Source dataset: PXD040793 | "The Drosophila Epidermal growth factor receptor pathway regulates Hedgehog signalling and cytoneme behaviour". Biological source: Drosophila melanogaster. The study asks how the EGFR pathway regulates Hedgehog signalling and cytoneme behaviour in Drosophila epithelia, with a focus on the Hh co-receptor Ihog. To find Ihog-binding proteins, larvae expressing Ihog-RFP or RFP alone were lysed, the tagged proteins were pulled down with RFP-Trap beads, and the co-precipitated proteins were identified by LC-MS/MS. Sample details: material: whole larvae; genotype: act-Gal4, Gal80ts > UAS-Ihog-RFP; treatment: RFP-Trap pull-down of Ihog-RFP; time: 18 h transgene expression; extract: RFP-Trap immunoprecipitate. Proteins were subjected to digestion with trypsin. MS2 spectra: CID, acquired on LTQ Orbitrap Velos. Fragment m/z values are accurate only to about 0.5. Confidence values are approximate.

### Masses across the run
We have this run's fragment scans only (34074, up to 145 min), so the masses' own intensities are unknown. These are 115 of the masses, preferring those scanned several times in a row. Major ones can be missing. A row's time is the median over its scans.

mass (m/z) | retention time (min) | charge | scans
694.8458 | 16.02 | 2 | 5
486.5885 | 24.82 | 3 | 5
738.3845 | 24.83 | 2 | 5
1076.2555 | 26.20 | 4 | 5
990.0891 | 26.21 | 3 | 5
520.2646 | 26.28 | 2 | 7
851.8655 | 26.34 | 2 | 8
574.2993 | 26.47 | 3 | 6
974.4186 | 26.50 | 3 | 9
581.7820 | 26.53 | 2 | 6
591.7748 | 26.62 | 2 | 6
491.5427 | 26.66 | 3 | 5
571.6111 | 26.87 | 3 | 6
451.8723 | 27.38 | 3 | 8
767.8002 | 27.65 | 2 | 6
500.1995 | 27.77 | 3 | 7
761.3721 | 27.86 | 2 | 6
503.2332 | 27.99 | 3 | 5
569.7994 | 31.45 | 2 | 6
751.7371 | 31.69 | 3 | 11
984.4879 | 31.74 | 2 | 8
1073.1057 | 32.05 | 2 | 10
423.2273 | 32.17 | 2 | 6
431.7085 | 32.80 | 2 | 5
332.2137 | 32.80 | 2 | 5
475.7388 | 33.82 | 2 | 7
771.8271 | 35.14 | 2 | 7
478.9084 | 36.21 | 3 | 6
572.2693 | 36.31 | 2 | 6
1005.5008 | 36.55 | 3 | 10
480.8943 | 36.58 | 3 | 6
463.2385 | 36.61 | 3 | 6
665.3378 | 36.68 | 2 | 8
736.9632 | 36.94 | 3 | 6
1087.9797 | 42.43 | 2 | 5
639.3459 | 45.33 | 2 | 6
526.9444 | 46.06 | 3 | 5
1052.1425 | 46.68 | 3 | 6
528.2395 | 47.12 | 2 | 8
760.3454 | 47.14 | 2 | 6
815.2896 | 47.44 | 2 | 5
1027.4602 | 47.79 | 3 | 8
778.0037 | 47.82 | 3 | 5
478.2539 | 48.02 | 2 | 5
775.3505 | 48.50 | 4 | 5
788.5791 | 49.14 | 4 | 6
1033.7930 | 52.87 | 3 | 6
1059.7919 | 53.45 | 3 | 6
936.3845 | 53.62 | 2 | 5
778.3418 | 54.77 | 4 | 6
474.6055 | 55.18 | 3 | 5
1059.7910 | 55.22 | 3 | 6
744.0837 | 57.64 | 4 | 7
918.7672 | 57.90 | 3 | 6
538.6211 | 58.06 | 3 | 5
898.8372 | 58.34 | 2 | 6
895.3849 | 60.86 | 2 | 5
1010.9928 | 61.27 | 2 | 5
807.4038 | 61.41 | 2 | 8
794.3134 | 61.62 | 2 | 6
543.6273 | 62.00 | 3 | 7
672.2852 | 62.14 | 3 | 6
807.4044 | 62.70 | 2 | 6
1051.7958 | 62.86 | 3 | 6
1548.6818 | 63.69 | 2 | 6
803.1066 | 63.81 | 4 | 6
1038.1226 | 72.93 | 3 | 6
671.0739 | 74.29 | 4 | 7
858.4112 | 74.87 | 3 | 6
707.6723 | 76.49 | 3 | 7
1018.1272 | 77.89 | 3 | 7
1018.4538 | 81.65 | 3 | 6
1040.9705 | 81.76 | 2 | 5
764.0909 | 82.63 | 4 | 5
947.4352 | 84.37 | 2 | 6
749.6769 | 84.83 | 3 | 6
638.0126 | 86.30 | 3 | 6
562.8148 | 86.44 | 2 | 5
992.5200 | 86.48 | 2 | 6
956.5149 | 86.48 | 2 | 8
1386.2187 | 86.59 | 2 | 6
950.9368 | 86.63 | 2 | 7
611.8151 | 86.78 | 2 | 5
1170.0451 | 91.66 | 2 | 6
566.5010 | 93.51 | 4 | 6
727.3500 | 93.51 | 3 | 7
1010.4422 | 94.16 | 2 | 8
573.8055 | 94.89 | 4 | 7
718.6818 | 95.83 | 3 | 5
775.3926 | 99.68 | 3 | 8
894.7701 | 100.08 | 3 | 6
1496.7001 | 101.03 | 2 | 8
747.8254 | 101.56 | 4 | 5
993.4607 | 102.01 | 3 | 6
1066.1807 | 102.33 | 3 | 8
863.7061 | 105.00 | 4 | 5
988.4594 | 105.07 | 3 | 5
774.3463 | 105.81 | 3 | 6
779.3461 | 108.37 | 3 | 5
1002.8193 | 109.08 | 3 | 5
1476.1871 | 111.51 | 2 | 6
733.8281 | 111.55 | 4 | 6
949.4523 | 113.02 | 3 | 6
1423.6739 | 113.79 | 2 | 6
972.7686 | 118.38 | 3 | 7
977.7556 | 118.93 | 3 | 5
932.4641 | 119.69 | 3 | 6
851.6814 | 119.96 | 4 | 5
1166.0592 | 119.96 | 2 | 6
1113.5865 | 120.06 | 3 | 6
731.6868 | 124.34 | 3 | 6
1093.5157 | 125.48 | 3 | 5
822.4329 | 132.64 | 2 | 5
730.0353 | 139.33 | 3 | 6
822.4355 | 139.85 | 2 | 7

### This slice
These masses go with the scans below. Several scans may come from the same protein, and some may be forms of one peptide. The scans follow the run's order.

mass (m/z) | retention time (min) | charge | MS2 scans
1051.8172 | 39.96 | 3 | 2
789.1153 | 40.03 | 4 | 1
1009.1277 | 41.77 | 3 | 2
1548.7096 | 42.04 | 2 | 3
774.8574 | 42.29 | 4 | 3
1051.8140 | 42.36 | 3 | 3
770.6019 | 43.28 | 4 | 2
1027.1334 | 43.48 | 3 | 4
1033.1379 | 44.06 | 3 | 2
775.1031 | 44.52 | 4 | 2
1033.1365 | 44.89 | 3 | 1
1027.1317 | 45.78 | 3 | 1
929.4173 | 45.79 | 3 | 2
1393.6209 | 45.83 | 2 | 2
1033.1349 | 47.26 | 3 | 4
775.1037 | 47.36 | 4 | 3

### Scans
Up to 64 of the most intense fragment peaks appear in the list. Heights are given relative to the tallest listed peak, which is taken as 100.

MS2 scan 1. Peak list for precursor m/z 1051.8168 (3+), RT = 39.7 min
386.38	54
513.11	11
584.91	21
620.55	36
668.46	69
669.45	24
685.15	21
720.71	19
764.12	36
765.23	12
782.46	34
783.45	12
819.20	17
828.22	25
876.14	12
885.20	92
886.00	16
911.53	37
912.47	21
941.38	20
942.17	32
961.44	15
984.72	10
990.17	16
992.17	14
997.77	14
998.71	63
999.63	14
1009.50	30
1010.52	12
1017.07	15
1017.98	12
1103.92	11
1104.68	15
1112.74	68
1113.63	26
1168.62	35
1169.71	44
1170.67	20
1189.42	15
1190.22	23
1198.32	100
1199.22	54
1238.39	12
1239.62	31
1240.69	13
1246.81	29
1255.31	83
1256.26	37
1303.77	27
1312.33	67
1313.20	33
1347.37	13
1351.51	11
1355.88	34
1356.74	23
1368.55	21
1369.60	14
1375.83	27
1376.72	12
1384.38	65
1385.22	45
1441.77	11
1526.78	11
Sequence: AGGSNGSNNGNNNNLNQSAEAGSIENPGK(cam)PGR
Confidence: about even
Alternatives: AGGSNGSNNGNNNNLNQSAEAGSIE(cam)NPGKPGR, less likely
The site of the modification is ambiguous.
Protein: Interference hedgehog (ihog, Q9VM64), if the peptide is right
Matched peaks for the first candidate:
mz,ion
620.55,y12++
668.46,y6
669.45,y6 isotope
685.15,y13++
764.12,y15++
782.46,y7
783.45,y7 isotope
828.22,y16++
876.14,y17-H2O++
885.20,y17++
911.53,y8
912.47,y8 isotope
941.38,y18++
961.44,y28+++
998.71,y19++
1112.74,y21++
1168.62,y11
1169.71,y22++
1198.32,y23++
1239.62,y12
1240.69,y12 isotope
1255.31,y24++
1312.33,y25++
1355.88,y26++
1368.55,b15-NH3
1369.60,b15-NH3 isotope
1384.38,y27++
1526.78,y15

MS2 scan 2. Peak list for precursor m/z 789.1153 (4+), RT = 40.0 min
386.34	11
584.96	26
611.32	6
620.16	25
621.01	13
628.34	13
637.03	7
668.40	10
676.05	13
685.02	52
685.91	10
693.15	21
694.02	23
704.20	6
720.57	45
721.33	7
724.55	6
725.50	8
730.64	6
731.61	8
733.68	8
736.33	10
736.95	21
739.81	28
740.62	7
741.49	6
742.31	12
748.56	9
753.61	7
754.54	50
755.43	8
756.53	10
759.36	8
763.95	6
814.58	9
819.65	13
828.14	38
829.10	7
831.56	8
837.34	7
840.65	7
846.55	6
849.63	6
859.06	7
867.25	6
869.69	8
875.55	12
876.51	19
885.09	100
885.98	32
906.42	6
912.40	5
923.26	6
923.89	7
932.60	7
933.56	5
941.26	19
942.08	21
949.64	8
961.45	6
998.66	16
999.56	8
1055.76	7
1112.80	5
Sequence: AGGSNGSNNGNNNNLNQSAEAGSIE(cam)NPGKPGR
Confidence: about even
Protein: Interference hedgehog (ihog, Q9VM64), if the peptide is right
Matched peaks:
mz,ion
611.32,y6
628.34,y18+++ or b8-NH3
685.02,y13++
720.57,y14++
725.50,y7
742.31,b9-NH3 or y21+++
759.36,b9
763.95,y15++
814.58,b17++
828.14,y16++
885.09,y17++
912.40,b11-H2O
998.66,y19++
1055.76,y20++

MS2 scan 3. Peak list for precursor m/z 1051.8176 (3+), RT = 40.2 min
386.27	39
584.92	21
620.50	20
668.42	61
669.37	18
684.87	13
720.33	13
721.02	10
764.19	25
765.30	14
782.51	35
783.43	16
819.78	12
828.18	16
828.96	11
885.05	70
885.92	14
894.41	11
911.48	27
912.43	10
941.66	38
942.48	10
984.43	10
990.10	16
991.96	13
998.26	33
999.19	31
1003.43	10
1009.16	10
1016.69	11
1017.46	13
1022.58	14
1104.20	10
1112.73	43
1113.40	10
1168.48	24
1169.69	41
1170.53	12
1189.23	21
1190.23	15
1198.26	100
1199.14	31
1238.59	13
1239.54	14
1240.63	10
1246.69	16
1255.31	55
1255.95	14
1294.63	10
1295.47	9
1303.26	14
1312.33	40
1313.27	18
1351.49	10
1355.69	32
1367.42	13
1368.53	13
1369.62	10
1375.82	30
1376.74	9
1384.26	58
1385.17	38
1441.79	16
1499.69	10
Sequence: AGGSNGSNNGNNNNLNQSAEAGSIENPGK(cam)PGR
Confidence: about even
Protein: Interference hedgehog (ihog, Q9VM64), if the peptide is right
Matched peaks:
mz,ion
620.50,y12++
668.42,y6
669.37,y6 isotope
684.87,y13++
782.51,y7
783.43,y7 isotope
828.18,y16++
885.05,y17++
894.41,y8-NH3
911.48,y8
912.43,y8 isotope
941.66,y18++
998.26,y19++
1112.73,y21++
1168.48,y11
1169.69,y22++
1189.23,y23-H2O++
1198.26,y23++
1239.54,y12
1240.63,y12 isotope
1255.31,y24++
1303.26,y25-H2O++
1312.33,y25++
1355.69,y26++
1368.53,y13 or b15-NH3
1384.26,y27++
1499.69,b16

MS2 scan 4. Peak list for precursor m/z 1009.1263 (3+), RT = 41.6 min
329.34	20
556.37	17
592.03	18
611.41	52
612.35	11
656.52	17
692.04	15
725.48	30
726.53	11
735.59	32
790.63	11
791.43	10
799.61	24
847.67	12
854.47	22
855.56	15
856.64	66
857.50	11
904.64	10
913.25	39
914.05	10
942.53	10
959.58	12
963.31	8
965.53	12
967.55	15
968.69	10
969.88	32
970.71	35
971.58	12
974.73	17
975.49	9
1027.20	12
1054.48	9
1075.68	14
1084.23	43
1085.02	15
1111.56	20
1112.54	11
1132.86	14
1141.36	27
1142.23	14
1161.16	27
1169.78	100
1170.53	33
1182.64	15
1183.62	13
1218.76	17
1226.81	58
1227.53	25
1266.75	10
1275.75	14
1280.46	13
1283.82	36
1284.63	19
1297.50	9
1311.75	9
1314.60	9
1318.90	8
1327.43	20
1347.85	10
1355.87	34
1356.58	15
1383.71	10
Sequence: GGSNGSNNGNNNNLNQSAEAGSIENPGKPGR
Confidence: almost certain
Protein: Interference hedgehog (ihog, Q9VM64)
Matched peaks:
mz,ion
329.34,y3
556.37,y11++ or b7-H2O
592.03,y12++
611.41,y6
612.35,y6 isotope
656.52,y13++
692.04,y14++
725.48,y7
726.53,y7 isotope
735.59,y15++
790.63,y16-H2O++
799.61,y16++
854.47,y8
855.56,y8 isotope
856.64,y17++
913.25,y18++
967.55,y9
968.69,y9 isotope
969.88,y19++
1027.20,y20++
1054.48,y10
1084.23,y21++
1111.56,y11
1112.54,y11 isotope
1141.36,y22++
1169.78,y23++
1182.64,y12
1183.62,y12 isotope
1226.81,y24++
1283.82,y25++
1311.75,y13
1314.60,b14
1327.43,y26++
1355.87,y27++

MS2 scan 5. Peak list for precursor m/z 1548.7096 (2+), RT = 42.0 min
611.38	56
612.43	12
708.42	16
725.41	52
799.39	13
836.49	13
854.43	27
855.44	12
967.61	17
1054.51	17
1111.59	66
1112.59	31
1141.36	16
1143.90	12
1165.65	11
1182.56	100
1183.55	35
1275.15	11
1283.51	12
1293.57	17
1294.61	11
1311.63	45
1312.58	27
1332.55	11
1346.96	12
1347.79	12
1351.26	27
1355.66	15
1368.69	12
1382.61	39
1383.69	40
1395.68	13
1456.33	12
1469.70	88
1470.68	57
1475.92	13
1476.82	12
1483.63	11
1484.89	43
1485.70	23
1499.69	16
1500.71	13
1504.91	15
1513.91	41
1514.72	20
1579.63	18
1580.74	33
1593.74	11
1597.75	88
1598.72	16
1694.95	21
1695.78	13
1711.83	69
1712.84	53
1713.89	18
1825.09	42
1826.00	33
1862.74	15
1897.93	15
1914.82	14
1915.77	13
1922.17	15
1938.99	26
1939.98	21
Relative to scan 4, the neutral mass is about 71.05 Da heavier. Shared peaks include scan 4's y8, y9, y10, y11, y12, y13, y25++ and y27++.
Sequence: AGGSNGSNNGNNNNLNQSAEAGSIENPGKPGR
Confidence: almost certain
Protein: Interference hedgehog (ihog, Q9VM64)
Matched peaks:
mz,ion
611.38,y6
612.43,y6 isotope
708.42,y7-NH3
725.41,y7
799.39,y16++ or b10-NH3
836.49,y8-H2O
854.43,y8
855.44,y8 isotope
967.61,y9
1054.51,y10
1111.59,y11
1112.59,y11 isotope
1141.36,b13-NH3 or y22++
1165.65,y12-NH3
1182.56,y12
1183.55,y12 isotope
1283.51,y25++
1293.57,y13-H2O
1311.63,y13
1312.58,y13 isotope
1355.66,y27++
1368.69,b15-NH3
1382.61,y14
1383.69,y14 isotope
1456.33,y29++
1469.70,y15
1470.68,y15 isotope
1484.89,y30++
1499.69,b16
1500.71,b16 isotope
1580.74,y16-NH3
1597.75,y16
1598.72,y16 isotope
1711.83,y17
1712.84,y17 isotope
1825.09,y18
1826.00,y18 isotope
1914.82,b20
1915.77,b20 isotope
1938.99,y19
1939.98,y19 isotope

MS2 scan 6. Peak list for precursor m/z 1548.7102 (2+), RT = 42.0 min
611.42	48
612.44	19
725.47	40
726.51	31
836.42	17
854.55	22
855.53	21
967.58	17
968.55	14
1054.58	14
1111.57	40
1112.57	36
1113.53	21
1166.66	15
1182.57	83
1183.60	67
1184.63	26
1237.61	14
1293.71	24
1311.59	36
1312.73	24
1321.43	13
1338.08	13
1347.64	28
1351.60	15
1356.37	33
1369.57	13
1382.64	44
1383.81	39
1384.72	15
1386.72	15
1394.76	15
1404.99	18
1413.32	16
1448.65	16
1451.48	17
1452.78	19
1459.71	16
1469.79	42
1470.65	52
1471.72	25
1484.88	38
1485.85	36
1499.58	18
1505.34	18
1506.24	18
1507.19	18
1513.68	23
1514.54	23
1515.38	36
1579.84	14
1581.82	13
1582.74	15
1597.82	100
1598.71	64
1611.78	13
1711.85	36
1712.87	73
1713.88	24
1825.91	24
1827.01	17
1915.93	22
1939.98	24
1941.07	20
The same precursor as scan 5 and at about the same time. Shared peaks include scan 5's y11, y12, y13, y14, y15, y16, y17 and y30++.
Sequence: AGGSNGSNNGNNNNLNQSAEAGSIENPGKPGR
Confidence: highly likely
Protein: Interference hedgehog (ihog, Q9VM64)
Matched peaks:
mz,ion
611.42,y6
612.44,y6 isotope
725.47,y7
836.42,y8-H2O
854.55,y8
967.58,y9
1054.58,y10
1111.57,y11
1182.57,y12
1183.60,y12 isotope
1293.71,y13-H2O
1311.59,y13
1312.73,y13 isotope
1382.64,y14
1383.81,y14 isotope
1452.78,y15-NH3 or b31-H2O++
1469.79,y15
1484.88,y30++
1499.58,b16
1579.84,y16-H2O
1597.82,y16
1598.71,y16 isotope
1711.85,y17

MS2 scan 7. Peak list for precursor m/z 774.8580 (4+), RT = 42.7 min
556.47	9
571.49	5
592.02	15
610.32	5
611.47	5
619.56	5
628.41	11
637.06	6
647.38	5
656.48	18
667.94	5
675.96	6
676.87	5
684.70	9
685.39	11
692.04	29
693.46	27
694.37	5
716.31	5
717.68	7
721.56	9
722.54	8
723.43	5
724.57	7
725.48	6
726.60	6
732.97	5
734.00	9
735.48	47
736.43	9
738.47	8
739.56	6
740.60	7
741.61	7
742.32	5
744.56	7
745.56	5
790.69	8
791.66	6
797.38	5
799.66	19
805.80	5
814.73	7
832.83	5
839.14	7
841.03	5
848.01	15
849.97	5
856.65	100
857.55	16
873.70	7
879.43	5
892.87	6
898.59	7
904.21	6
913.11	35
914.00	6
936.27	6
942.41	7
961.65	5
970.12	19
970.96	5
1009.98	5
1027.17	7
Compared with scan 4, the neutral mass is about 71.05 Da heavier. Recurring here: that scan's y12++, y13++, y14++, y15++, y16++, y17++, y18++ and y19++.
Sequence: AGGSNGSNNGNNNNLNQSAEAGSIENPGKPGR
Confidence: almost certain
Protein: Interference hedgehog (ihog, Q9VM64)
Matched peaks:
mz,ion
556.47,y11++
592.02,y12++
656.48,y13++
685.39,y20+++
692.04,y14++
693.46,b15++
735.48,y15++
799.66,y16++
856.65,y17++
913.11,y18++
970.12,y19++

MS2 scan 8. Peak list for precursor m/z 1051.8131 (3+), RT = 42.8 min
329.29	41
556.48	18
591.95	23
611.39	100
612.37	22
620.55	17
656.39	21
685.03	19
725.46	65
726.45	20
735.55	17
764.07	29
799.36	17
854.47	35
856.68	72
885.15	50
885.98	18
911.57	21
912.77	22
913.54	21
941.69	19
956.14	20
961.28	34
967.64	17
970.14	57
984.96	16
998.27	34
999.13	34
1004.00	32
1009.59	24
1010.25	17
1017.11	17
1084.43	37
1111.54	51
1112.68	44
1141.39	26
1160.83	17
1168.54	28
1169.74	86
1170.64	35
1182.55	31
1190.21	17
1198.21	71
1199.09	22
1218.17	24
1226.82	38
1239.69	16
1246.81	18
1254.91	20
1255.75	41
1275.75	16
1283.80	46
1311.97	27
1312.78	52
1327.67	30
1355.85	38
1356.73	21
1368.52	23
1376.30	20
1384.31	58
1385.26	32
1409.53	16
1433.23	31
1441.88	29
Sequence: AGGSNGSNNGNNNNLNQSAE(cam)AGSIENPGKPGR
Confidence: about even
Alternatives: AGGSNGSNNGNNNNLNQSAEAGSIE(cam)NPGKPGR, less likely
The site of the modification is ambiguous.
Protein: Interference hedgehog (ihog, Q9VM64), if the peptide is right
Matched peaks for the first candidate:
mz,ion
329.29,y3
556.48,y11++
591.95,y12++
611.39,y6
612.37,y6 isotope
685.03,y13++
725.46,y7
726.45,y7 isotope
764.07,y15++
799.36,b10-NH3 or y23+++
854.47,y8
885.15,y17++
941.69,y18++
961.28,y28+++
967.64,y9
1111.54,y11
1141.39,b13-NH3 or b24-H2O++
1169.74,y22++
1182.55,y12
1198.21,y23++
1355.85,y26++
1368.52,b15-NH3 or y13
1384.31,y27++

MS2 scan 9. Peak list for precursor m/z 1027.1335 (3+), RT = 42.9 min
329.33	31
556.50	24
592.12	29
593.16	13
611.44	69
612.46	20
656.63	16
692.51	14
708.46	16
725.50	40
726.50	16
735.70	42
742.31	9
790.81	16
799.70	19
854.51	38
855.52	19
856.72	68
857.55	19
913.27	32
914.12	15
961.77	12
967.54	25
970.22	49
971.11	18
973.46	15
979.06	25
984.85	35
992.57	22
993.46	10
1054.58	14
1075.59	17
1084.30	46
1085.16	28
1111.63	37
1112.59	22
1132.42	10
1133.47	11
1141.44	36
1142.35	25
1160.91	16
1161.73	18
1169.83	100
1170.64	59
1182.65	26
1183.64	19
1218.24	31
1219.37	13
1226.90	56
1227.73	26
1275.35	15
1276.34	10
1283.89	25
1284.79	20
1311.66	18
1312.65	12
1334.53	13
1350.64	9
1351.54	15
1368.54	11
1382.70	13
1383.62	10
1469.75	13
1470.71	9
Sequence: AGGSNGSNNGNN(-nh3)NNLNQSAEAGSIENPGKPGR
Confidence: less likely
Alternatives: AGGSNGSNNGNNN(-nh3)NLNQSAEAGSIENPGKPGR, less likely; AGGSNGSNNGNNNN(-nh3)LNQSAEAGSIENPGKPGR, less likely; AGGSNGSNNGN(-nh3)NNNLNQSAEAGSIENPGKPGR, less likely
The site of the modification is ambiguous.
Protein: Interference hedgehog (ihog, Q9VM64), if the peptide is right
Matched peaks for the first candidate:
mz,ion
329.33,y3
556.50,y11++
592.12,y12++
611.44,y6
612.46,y6 isotope
656.63,y13++
708.46,y7-NH3
725.50,y7
726.50,y7 isotope
735.70,y15++
799.70,y16++
854.51,y8
855.52,y8 isotope
856.72,y17++
913.27,y18++
967.54,y9
970.22,y19++
984.85,b21++ or y30+++
1054.58,y10
1075.59,y21++
1111.63,y11
1112.59,y11 isotope
1141.44,b13
1142.35,b13 isotope
1182.65,y12
1183.64,y12 isotope
1218.24,y24++
1275.35,y25++
1283.89,b27++
1311.66,y13
1312.65,y13 isotope
1350.64,b15-H2O
1351.54,b15-NH3
1368.54,b15
1382.70,y14
1383.62,y14 isotope
1469.75,y15
1470.71,y15 isotope

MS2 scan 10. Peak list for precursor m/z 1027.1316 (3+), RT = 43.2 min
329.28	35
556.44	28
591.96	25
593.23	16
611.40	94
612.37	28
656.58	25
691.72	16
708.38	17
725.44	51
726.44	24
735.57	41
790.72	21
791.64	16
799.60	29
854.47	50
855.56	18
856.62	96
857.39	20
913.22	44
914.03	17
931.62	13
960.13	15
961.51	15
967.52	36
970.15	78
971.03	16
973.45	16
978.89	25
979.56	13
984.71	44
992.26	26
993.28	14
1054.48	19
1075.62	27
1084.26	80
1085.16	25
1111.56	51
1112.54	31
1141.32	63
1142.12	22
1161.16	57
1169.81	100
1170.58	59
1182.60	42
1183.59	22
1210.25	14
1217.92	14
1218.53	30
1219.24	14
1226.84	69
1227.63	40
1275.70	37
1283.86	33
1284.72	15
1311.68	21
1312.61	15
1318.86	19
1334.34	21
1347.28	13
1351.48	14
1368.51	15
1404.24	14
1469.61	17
Sequence: AGGSNGSNNGNNNN(-nh3)LNQSAEAGSIENPGKPGR
Confidence: less likely
Alternatives: AGGSNGSNNGNN(-nh3)NNLNQSAEAGSIENPGKPGR, less likely; AGGSNGSNNGNNN(-nh3)NLNQSAEAGSIENPGKPGR, less likely; AGGSNGSNNGN(-nh3)NNNLNQSAEAGSIENPGKPGR, less likely
The site of the modification is ambiguous.
Protein: Interference hedgehog (ihog, Q9VM64), if the peptide is right
Matched peaks for the first candidate:
mz,ion
329.28,y3
556.44,y11++
591.96,y12++
611.40,y6
612.37,y6 isotope
656.58,y13++
708.38,y7-NH3
725.44,y7
726.44,y7 isotope
735.57,y15++
799.60,y16++
854.47,y8
855.56,y8 isotope
856.62,y17++
913.22,y18++
961.51,y19++
967.52,y9
984.71,y30+++ or b21++
1054.48,y10
1075.62,y21++
1111.56,y11
1112.54,y11 isotope
1161.16,y23++
1182.60,y12
1183.59,y12 isotope
1218.53,y24++
1283.86,b27++
1311.68,y13
1312.61,y13 isotope
1318.86,y26++
1347.28,y27++
1351.48,b15-NH3
1368.51,b15
1404.24,y28++
1469.61,y15

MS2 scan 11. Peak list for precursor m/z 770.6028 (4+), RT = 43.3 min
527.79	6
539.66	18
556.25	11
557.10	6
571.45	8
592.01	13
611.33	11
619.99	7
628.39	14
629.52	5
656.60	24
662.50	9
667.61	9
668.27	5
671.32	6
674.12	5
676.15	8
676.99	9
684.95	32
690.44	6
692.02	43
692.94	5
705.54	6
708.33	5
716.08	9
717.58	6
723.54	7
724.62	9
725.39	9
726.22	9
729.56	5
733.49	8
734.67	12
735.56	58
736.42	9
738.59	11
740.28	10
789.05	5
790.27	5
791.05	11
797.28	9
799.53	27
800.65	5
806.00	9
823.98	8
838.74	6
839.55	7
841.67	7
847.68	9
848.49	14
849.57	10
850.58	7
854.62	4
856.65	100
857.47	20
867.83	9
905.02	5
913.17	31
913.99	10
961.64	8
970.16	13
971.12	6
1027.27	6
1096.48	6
Sequence: unknown

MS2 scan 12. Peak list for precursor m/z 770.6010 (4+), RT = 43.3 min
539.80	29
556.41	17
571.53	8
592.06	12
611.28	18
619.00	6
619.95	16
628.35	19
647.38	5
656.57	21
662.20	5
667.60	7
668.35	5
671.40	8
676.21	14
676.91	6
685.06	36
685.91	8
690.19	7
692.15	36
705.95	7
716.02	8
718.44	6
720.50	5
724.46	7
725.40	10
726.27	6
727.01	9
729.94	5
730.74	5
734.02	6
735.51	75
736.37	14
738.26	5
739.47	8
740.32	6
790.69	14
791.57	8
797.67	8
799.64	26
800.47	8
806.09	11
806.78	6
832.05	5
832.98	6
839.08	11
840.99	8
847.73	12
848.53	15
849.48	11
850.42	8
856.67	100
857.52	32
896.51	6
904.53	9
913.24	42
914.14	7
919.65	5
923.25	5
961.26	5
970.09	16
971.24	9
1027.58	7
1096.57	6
Sequence: AGGSNGSNNGNN(-nh3)NNLNQSAEAGSIENPGKPGR
Confidence: less likely
Alternatives: AGGSNGSNNGNNN(-nh3)NLNQSAEAGSIENPGKPGR, less likely; AGGSNGSNNGN(-nh3)NNNLNQSAEAGSIENPGKPGR, less likely
The site of the modification is ambiguous.
Protein: Interference hedgehog (ihog, Q9VM64), if the peptide is right
Matched peaks for the first candidate:
mz,ion
556.41,y11++
592.06,y12++
611.28,y6
656.57,y13++
685.06,y20+++ or b15++
692.15,y14++
725.40,y7
726.27,y7 isotope
735.51,y15++
799.64,y16++
806.09,b17++
856.67,y17++
913.24,y18++
970.09,y19++

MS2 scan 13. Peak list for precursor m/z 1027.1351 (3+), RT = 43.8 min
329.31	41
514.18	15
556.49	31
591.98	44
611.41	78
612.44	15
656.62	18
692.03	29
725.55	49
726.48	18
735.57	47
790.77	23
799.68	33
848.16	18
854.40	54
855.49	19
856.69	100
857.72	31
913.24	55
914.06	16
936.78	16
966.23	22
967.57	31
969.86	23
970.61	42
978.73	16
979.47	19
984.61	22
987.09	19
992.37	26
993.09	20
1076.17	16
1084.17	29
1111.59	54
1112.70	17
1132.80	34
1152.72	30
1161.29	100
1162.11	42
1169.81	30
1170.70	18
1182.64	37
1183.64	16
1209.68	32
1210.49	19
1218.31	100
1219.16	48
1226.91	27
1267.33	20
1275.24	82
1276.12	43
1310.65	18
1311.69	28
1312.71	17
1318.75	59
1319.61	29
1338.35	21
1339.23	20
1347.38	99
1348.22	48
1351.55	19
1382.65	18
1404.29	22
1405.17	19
Sequence: unknown

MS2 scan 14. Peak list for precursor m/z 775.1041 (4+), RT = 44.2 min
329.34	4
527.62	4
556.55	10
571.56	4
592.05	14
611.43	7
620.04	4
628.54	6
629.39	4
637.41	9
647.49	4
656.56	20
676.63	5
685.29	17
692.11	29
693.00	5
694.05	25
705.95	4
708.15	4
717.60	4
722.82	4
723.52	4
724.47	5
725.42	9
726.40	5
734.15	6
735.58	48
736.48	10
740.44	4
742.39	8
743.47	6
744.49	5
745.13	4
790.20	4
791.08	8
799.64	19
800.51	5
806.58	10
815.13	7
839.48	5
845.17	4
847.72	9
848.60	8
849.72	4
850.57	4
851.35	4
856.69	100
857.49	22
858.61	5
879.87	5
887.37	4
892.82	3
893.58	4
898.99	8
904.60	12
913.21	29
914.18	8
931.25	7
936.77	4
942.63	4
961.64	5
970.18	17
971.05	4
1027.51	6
Sequence: AGGSN(deam)GSNNGNNNNLNQSAEAGSIENPGKPGR
Confidence: about even
Alternatives: AGGSNGSNN(deam)GNNNNLNQSAEAGSIENPGKPGR, less likely; AGGSNGSNNGNNN(deam)NLNQSAEAGSIENPGKPGR, less likely; AGGSNGSNNGN(deam)NNNLNQSAEAGSIENPGKPGR, less likely
The site of the modification is ambiguous.
Protein: Interference hedgehog (ihog, Q9VM64), if the peptide is right
Matched peaks for the first candidate:
mz,ion
329.34,y3
556.55,y11++
592.05,y12++
611.43,y6
637.41,b14++
656.56,y13++
685.29,y20+++
692.11,y14++
694.05,b15++
725.42,y7
726.40,y7 isotope
735.58,y15++
799.64,y16++
856.69,y17++
913.21,y18++
931.25,b11
970.18,y19++

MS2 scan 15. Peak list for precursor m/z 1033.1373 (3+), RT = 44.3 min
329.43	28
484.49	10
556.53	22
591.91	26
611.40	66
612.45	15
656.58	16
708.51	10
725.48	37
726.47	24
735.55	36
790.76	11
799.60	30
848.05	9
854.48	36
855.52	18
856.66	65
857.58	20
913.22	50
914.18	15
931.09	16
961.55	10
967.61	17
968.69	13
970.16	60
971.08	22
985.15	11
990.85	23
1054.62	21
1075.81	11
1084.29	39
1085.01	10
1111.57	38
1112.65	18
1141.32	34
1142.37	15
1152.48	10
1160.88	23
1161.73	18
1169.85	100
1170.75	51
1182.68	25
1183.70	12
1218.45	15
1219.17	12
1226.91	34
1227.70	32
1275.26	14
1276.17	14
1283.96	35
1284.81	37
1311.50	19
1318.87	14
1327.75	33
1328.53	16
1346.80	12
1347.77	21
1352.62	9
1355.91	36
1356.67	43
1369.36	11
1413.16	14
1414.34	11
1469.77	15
Sequence: AGGSNGSNN(deam)GNNNNLNQSAEAGSIENPGKPGR
Confidence: about even
Alternatives: AGGSNGSNNGN(deam)NNNLNQSAEAGSIENPGKPGR, less likely; AGGSNGSNNGNNN(deam)NLNQSAEAGSIENPGKPGR, less likely; AGGSN(deam)GSNNGNNNNLNQSAEAGSIENPGKPGR, less likely
The site of the modification is ambiguous.
Protein: Interference hedgehog (ihog, Q9VM64), if the peptide is right
Matched peaks for the first candidate:
mz,ion
484.49,y9++
556.53,y11++
591.91,y12++
611.40,y6
612.45,y6 isotope
656.58,y13++
725.48,y7
735.55,y15++
799.60,y16++
854.48,y8
855.52,y8 isotope
856.66,y17++
913.22,y18++
967.61,y9
968.69,y9 isotope
970.16,y19++
1054.62,y10
1084.29,y21++
1111.57,y11
1112.65,y11 isotope
1141.32,y22++
1169.85,y23++
1182.68,y12
1183.70,y12 isotope
1226.91,y24++
1275.26,y25-H2O++
1283.96,y25++ or b27-H2O++
1327.75,y26++
1355.91,y27++
1413.16,y28++
1469.77,y15

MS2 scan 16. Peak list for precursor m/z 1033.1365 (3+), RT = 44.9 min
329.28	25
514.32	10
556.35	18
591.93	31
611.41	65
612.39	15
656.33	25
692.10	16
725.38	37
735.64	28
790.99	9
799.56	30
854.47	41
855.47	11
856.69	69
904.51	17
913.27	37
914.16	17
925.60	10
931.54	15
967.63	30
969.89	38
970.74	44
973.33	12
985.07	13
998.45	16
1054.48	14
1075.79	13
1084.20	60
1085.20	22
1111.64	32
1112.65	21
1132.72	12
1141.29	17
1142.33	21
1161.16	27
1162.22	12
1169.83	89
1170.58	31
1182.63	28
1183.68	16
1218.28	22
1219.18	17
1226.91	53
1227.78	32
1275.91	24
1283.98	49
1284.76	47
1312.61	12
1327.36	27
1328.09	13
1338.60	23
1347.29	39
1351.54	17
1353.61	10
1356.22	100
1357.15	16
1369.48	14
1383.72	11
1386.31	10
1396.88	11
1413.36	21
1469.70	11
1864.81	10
Relative to scan 6, the neutral mass is about 0.98 Da heavier. The peaks in common include scan 6's y6, y7, y8, y9, y10, y11, y12 and y15.
Sequence: AGGSNGSNN(deam)GNNNNLNQSAEAGSIENPGKPGR
Confidence: about even
Alternatives: AGGSNGSNNGN(deam)NNNLNQSAEAGSIENPGKPGR, less likely; AGGSNGSN(deam)NGNNNNLNQSAEAGSIENPGKPGR, less likely
The site of the modification is ambiguous.
Protein: Interference hedgehog (ihog, Q9VM64)
Matched peaks for the first candidate:
mz,ion
329.28,y3
514.32,y5
556.35,y11++
591.93,y12++
611.41,y6
612.39,y6 isotope
656.33,y13++
692.10,y14++
725.38,y7
735.64,y15++
799.56,y16++
854.47,y8
855.47,y8 isotope
856.69,y17++
913.27,y18++
931.54,b11
967.63,y9
969.89,y19++
1054.48,y10
1084.20,y21++
1111.64,y11
1112.65,y11 isotope
1141.29,y22++
1169.83,y23++
1182.63,y12
1183.68,y12 isotope
1218.28,y24-H2O++
1226.91,y24++
1283.98,y25++ or b27-H2O++
1328.09,y26++
1347.29,y27-H2O++
1356.22,y27++
1369.48,b15-NH3
1413.36,y28++
1469.70,y15

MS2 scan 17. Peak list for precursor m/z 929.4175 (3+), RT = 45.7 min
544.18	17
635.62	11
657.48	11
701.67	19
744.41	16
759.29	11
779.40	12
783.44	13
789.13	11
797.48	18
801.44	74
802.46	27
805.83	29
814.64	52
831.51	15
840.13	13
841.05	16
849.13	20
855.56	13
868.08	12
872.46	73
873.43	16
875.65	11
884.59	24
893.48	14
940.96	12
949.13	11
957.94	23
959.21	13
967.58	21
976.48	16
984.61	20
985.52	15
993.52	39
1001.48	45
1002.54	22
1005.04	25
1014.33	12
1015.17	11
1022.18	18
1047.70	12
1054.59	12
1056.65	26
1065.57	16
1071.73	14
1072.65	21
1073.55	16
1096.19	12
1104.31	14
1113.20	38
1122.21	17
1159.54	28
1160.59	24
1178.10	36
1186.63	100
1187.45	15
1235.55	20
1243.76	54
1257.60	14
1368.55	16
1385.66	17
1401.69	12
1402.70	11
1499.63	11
Compared with scan 5, this peptide measures about 310.17 Da lighter. The peaks in common include scan 5's b16. Moved by the same mass: that scan's y8 to 544.18 (y5 here), y9 to 657.48 (y6 here), y10 to 744.41 (y7 here), y11 to 801.44 (y8 here), y12 to 872.46 (y9 here).
Sequence: AGGSNGSNNGNNNNLNQSAEAGSIENPGK
Confidence: almost certain
Protein: Interference hedgehog (ihog, Q9VM64)
Matched peaks:
mz,ion
544.18,y5
657.48,y6
701.67,y14++
744.41,y7
759.29,b9
783.44,y8-H2O
801.44,y8
802.46,y8 isotope
814.64,b17++
872.46,y9
873.43,y9 isotope
893.48,b19++
957.94,b20++
993.52,b21++
1001.48,y10
1002.54,y10 isotope
1022.18,b22++
1065.57,b23++
1071.73,y21++
1072.65,y11
1073.55,y11 isotope
1113.20,b24-H2O++
1122.21,b24++
1159.54,y12
1160.59,y12 isotope
1186.63,b25++
1243.76,b26++
1257.60,y25++
1385.66,b15
1401.69,y14
1402.70,y14 isotope
1499.63,b16

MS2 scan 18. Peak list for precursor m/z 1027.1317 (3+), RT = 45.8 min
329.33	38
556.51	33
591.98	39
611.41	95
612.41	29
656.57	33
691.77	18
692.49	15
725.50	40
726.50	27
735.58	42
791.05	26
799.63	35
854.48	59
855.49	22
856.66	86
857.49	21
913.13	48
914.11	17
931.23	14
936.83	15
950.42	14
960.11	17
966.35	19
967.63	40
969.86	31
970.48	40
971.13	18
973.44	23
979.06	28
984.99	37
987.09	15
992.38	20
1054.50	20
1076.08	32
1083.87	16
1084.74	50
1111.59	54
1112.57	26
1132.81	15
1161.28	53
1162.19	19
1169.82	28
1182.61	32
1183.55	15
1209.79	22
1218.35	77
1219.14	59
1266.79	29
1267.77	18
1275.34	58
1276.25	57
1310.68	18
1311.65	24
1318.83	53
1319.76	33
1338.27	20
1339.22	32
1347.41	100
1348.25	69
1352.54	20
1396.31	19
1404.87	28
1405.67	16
Sequence: AGGSNGSNNGN(-nh3)NNNLNQSAEAGSIENPGKPGR
Confidence: less likely
Alternatives: AGGSNGSNNGNN(-nh3)NNLNQSAEAGSIENPGKPGR, less likely; AGGSNGSNNGNNN(-nh3)NLNQSAEAGSIENPGKPGR, less likely; AGGSNGSNNGNNNN(-nh3)LNQSAEAGSIENPGKPGR, less likely
The site of the modification is ambiguous.
Protein: Interference hedgehog (ihog, Q9VM64), if the peptide is right
Matched peaks for the first candidate:
mz,ion
329.33,y3
556.51,y11++
591.98,y12++
611.41,y6
612.41,y6 isotope
656.57,y13++
725.50,y7
735.58,y15++
799.63,y16++
854.48,y8
855.49,y8 isotope
856.66,y17++
913.13,y18++
936.83,y28+++
967.63,y9
970.48,y19++
984.99,b21++
1054.50,y10
1111.59,y11
1112.57,y11 isotope
1132.81,y22++
1161.28,y23++
1182.61,y12
1183.55,y12 isotope
1218.35,y24++
1275.34,y25++
1311.65,y13
1318.83,y26++
1338.27,y27-H2O++
1347.41,y27++

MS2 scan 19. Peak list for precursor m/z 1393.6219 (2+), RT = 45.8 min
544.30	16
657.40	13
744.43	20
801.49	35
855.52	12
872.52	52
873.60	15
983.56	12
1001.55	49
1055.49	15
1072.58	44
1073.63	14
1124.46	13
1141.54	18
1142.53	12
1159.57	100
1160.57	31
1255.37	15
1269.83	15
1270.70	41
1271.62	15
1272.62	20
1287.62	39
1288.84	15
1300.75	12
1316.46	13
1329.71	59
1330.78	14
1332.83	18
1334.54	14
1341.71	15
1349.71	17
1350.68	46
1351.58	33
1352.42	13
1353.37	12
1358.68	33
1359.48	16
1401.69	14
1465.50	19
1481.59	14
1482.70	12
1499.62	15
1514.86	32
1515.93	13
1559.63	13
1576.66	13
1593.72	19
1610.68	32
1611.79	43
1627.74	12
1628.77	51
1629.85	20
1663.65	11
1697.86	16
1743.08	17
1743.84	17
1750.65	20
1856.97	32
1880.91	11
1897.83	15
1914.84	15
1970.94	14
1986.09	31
Same neutral mass as scan 17, at another charge and at about the same time. The peaks in common include scan 17's y6, y7, y8, y9, y10, y11, y12 and y14.
Sequence: AGGSNGSNNGNNNNLNQSAEAGSIENPGK
Confidence: almost certain
Protein: Interference hedgehog (ihog, Q9VM64)
Matched peaks:
mz,ion
544.30,y5
657.40,y6
744.43,y7
801.49,y8
855.52,y9-NH3
872.52,y9
873.60,y9 isotope
983.56,y10-H2O
1001.55,y10
1055.49,y11-NH3
1072.58,y11
1073.63,y11 isotope
1141.54,b13-NH3
1142.53,b13-NH3 isotope
1159.57,y12
1160.57,y12 isotope
1270.70,y13-NH3
1271.62,y13-NH3 isotope
1272.62,b14
1287.62,y13
1329.71,y27++
1401.69,y14
1481.59,b16-H2O
1499.62,b16
1514.86,y15
1515.93,y15 isotope
1610.68,b17-NH3
1611.79,y16-NH3
1627.74,b17
1628.77,y16
1629.85,y16 isotope
1856.97,y18
1897.83,b20-NH3
1914.84,b20
1970.94,y19

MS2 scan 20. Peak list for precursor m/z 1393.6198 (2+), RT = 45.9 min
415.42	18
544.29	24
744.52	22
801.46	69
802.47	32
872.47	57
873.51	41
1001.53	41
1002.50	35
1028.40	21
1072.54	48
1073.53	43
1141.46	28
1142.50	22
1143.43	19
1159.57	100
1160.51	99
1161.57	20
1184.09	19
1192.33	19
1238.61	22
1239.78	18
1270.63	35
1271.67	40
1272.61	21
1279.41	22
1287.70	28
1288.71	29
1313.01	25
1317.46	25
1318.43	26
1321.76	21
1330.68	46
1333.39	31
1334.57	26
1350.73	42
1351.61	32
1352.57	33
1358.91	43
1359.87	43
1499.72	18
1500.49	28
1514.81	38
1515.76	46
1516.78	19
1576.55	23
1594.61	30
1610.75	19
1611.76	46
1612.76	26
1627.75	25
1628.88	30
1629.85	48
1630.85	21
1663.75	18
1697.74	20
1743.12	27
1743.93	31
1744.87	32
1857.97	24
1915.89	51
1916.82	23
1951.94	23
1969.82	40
Same precursor as scan 19 and at about the same time. Shared peaks include scan 19's y8, y9, y10, y11, y12, y13, y15 and y16.
Sequence: AGGSNGSNNGNNNNLNQSAEAGSIENPGK
Confidence: highly likely
Protein: Interference hedgehog (ihog, Q9VM64)
Matched peaks:
mz,ion
415.42,y4
544.29,y5
744.52,y7
801.46,y8
802.47,y8 isotope
872.47,y9
873.51,y9 isotope
1001.53,y10
1072.54,y11
1141.46,b13-NH3
1142.50,b13-NH3 isotope
1159.57,y12
1270.63,y13-NH3
1287.70,y13
1499.72,b16
1514.81,y15
1610.75,b17-NH3 or y16-H2O
1627.75,b17
1628.88,y16
1697.74,b18-NH3

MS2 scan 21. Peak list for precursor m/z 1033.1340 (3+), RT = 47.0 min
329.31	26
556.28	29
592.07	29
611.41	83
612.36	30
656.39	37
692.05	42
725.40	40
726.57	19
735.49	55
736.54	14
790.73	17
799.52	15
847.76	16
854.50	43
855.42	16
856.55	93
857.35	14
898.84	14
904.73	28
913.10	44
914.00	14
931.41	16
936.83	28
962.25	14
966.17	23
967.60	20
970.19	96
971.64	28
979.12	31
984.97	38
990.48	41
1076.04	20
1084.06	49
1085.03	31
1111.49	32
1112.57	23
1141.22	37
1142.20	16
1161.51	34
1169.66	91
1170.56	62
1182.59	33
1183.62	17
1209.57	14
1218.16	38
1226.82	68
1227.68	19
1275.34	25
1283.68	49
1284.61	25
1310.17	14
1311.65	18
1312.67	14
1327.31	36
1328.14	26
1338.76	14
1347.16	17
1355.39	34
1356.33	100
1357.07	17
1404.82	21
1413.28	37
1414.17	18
Relative to scan 6, the neutral mass is about 0.97 Da heavier. The peaks in common include scan 6's y6, y7, y8, y9, y11, y12 and y13.
Sequence: AGGSN(deam)GSNNGNNNNLNQSAEAGSIENPGKPGR
Confidence: about even
Alternatives: AGGSNGSNN(deam)GNNNNLNQSAEAGSIENPGKPGR, less likely; AGGSNGSN(deam)NGNNNNLNQSAEAGSIENPGKPGR, less likely
The site of the modification is ambiguous.
Protein: Interference hedgehog (ihog, Q9VM64)
Matched peaks for the first candidate:
mz,ion
329.31,y3
556.28,y11++
592.07,y12++
611.41,y6
612.36,y6 isotope
656.39,y13++
692.05,y14++
725.40,y7
726.57,y7 isotope
735.49,y15++
799.52,y16++
854.50,y8
855.42,y8 isotope
856.55,y17++
913.10,y18++
931.41,b11
967.60,y9
970.19,y19++
971.64,y29+++
990.48,y30+++
1084.06,y21++
1111.49,y11
1112.57,y11 isotope
1141.22,y22++
1169.66,y23++
1182.59,y12
1183.62,y12 isotope
1226.82,y24++
1283.68,y25++
1311.65,y13
1312.67,y13 isotope
1327.31,y26++
1355.39,y27++
1413.28,y28++

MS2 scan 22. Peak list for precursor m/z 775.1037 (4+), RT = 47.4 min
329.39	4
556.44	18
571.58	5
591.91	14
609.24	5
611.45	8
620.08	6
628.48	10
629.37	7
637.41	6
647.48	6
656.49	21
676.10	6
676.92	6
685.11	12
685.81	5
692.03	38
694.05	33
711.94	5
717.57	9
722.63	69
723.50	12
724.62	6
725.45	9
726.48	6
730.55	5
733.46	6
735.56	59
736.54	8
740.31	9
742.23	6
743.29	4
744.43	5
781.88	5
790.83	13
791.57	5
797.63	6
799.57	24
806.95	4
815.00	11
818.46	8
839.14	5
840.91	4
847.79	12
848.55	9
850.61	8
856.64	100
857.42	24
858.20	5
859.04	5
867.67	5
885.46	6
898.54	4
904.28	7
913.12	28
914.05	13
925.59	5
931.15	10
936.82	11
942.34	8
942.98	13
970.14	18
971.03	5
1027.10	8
Sequence: AGGSN(deam)GSNNGNNNNLNQSAEAGSIENPGKPGR
Confidence: about even
Alternatives: AGGSNGSNN(deam)GNNNNLNQSAEAGSIENPGKPGR, less likely; AGGSNGSN(deam)NGNNNNLNQSAEAGSIENPGKPGR, less likely
The site of the modification is ambiguous.
Protein: Interference hedgehog (ihog, Q9VM64)
Matched peaks for the first candidate:
mz,ion
329.39,y3
556.44,y11++
591.91,y12++
611.45,y6
656.49,y13++
692.03,y14++
694.05,b15++
725.45,y7
735.56,y15++
799.57,y16++
815.00,b17++
856.64,y17++
913.12,y18++
970.14,y19++
1027.10,y20++

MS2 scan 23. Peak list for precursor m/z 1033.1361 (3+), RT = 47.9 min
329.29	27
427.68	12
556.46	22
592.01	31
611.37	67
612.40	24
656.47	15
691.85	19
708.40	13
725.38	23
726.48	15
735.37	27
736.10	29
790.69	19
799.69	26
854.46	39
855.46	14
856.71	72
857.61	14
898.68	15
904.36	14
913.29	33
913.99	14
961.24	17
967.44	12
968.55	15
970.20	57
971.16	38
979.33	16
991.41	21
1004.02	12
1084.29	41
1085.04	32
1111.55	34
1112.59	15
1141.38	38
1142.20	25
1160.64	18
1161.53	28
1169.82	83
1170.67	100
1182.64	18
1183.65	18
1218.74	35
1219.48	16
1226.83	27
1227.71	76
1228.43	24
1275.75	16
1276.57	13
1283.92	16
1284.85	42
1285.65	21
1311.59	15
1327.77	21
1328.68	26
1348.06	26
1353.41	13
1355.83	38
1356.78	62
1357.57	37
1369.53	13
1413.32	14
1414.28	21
Sequence: AGGSNGSNN(deam)GNNNNLNQSAEAGSIENPGKPGR
Confidence: less likely
Alternatives: AGGSN(deam)GSNNGNNNNLNQSAEAGSIENPGKPGR, less likely; AGGSNGSNNGNNN(deam)NLNQSAEAGSIENPGKPGR, less likely; AGGSNGSNNGN(deam)NNNLNQSAEAGSIENPGKPGR, less likely
The site of the modification is ambiguous.
Protein: Interference hedgehog (ihog, Q9VM64), if the peptide is right
Matched peaks for the first candidate:
mz,ion
329.29,y3
556.46,y11++
592.01,y12++
611.37,y6
612.40,y6 isotope
656.47,y13++
691.85,y14++
708.40,y7-NH3
725.38,y7
735.37,y15++
799.69,y16++
854.46,y8
855.46,y8 isotope
856.71,y17++ or y25+++
913.29,y18++
967.44,y9
970.20,y19++
1084.29,y21++
1111.55,y11
1112.59,y11 isotope
1141.38,y22++
1169.82,y23++
1182.64,y12
1311.59,y13
1327.77,y26++
1369.53,b15-NH3
1413.32,y28++

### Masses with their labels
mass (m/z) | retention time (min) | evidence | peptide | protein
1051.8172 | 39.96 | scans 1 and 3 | AGGSNGSNNGNNNNLNQSAEAGSIENPGK(cam)PGR (uncertain) | ihog, if the peptide is right
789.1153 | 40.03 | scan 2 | AGGSNGSNNGNNNNLNQSAEAGSIE(cam)NPGKPGR (uncertain) | ihog, if the peptide is right
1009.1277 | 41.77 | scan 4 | GGSNGSNNGNNNNLNQSAEAGSIENPGKPGR | ihog
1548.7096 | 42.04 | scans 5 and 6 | AGGSNGSNNGNNNNLNQSAEAGSIENPGKPGR | ihog
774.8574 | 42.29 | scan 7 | AGGSNGSNNGNNNNLNQSAEAGSIENPGKPGR | ihog
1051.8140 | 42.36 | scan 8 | AGGSNGSNNGNNNNLNQSAE(cam)AGSIENPGKPGR (only a guess) | ihog, if the peptide is right
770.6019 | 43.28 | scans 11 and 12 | AGGSNGSNNGNN(-nh3)NNLNQSAEAGSIENPGKPGR (only a guess) | ihog, if the peptide is right
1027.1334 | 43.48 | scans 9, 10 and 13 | AGGSNGSNNGNNNN(-nh3)LNQSAEAGSIENPGKPGR (only a guess) | ihog, if the peptide is right
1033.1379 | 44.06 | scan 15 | AGGSNGSNN(deam)GNNNNLNQSAEAGSIENPGKPGR (only a guess) | ihog, if the peptide is right
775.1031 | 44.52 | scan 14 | AGGSN(deam)GSNNGNNNNLNQSAEAGSIENPGKPGR (only a guess) | ihog, if the peptide is right
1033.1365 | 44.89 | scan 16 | AGGSNGSNN(deam)GNNNNLNQSAEAGSIENPGKPGR (site uncertain) | ihog
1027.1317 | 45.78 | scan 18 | AGGSNGSNNGN(-nh3)NNNLNQSAEAGSIENPGKPGR (only a guess) | ihog, if the peptide is right
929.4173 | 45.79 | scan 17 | AGGSNGSNNGNNNNLNQSAEAGSIENPGK | ihog
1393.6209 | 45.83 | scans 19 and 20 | AGGSNGSNNGNNNNLNQSAEAGSIENPGK | ihog
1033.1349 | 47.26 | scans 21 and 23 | AGGSN(deam)GSNNGNNNNLNQSAEAGSIENPGKPGR (site uncertain) | ihog
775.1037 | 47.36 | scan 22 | AGGSN(deam)GSNNGNNNNLNQSAEAGSIENPGKPGR (site uncertain) | ihog

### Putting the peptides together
- Scans 4, 5, 6, 7, 16, 17, 19, 20, 21 and 22: 3 peptides of Interference hedgehog (ihog, Q9VM64). These scans cover residues 830-861 of its 886 residues. Scans 1, 2, 3, 8, 9, 10, 12, 14, 15, 18 and 23 may belong here too.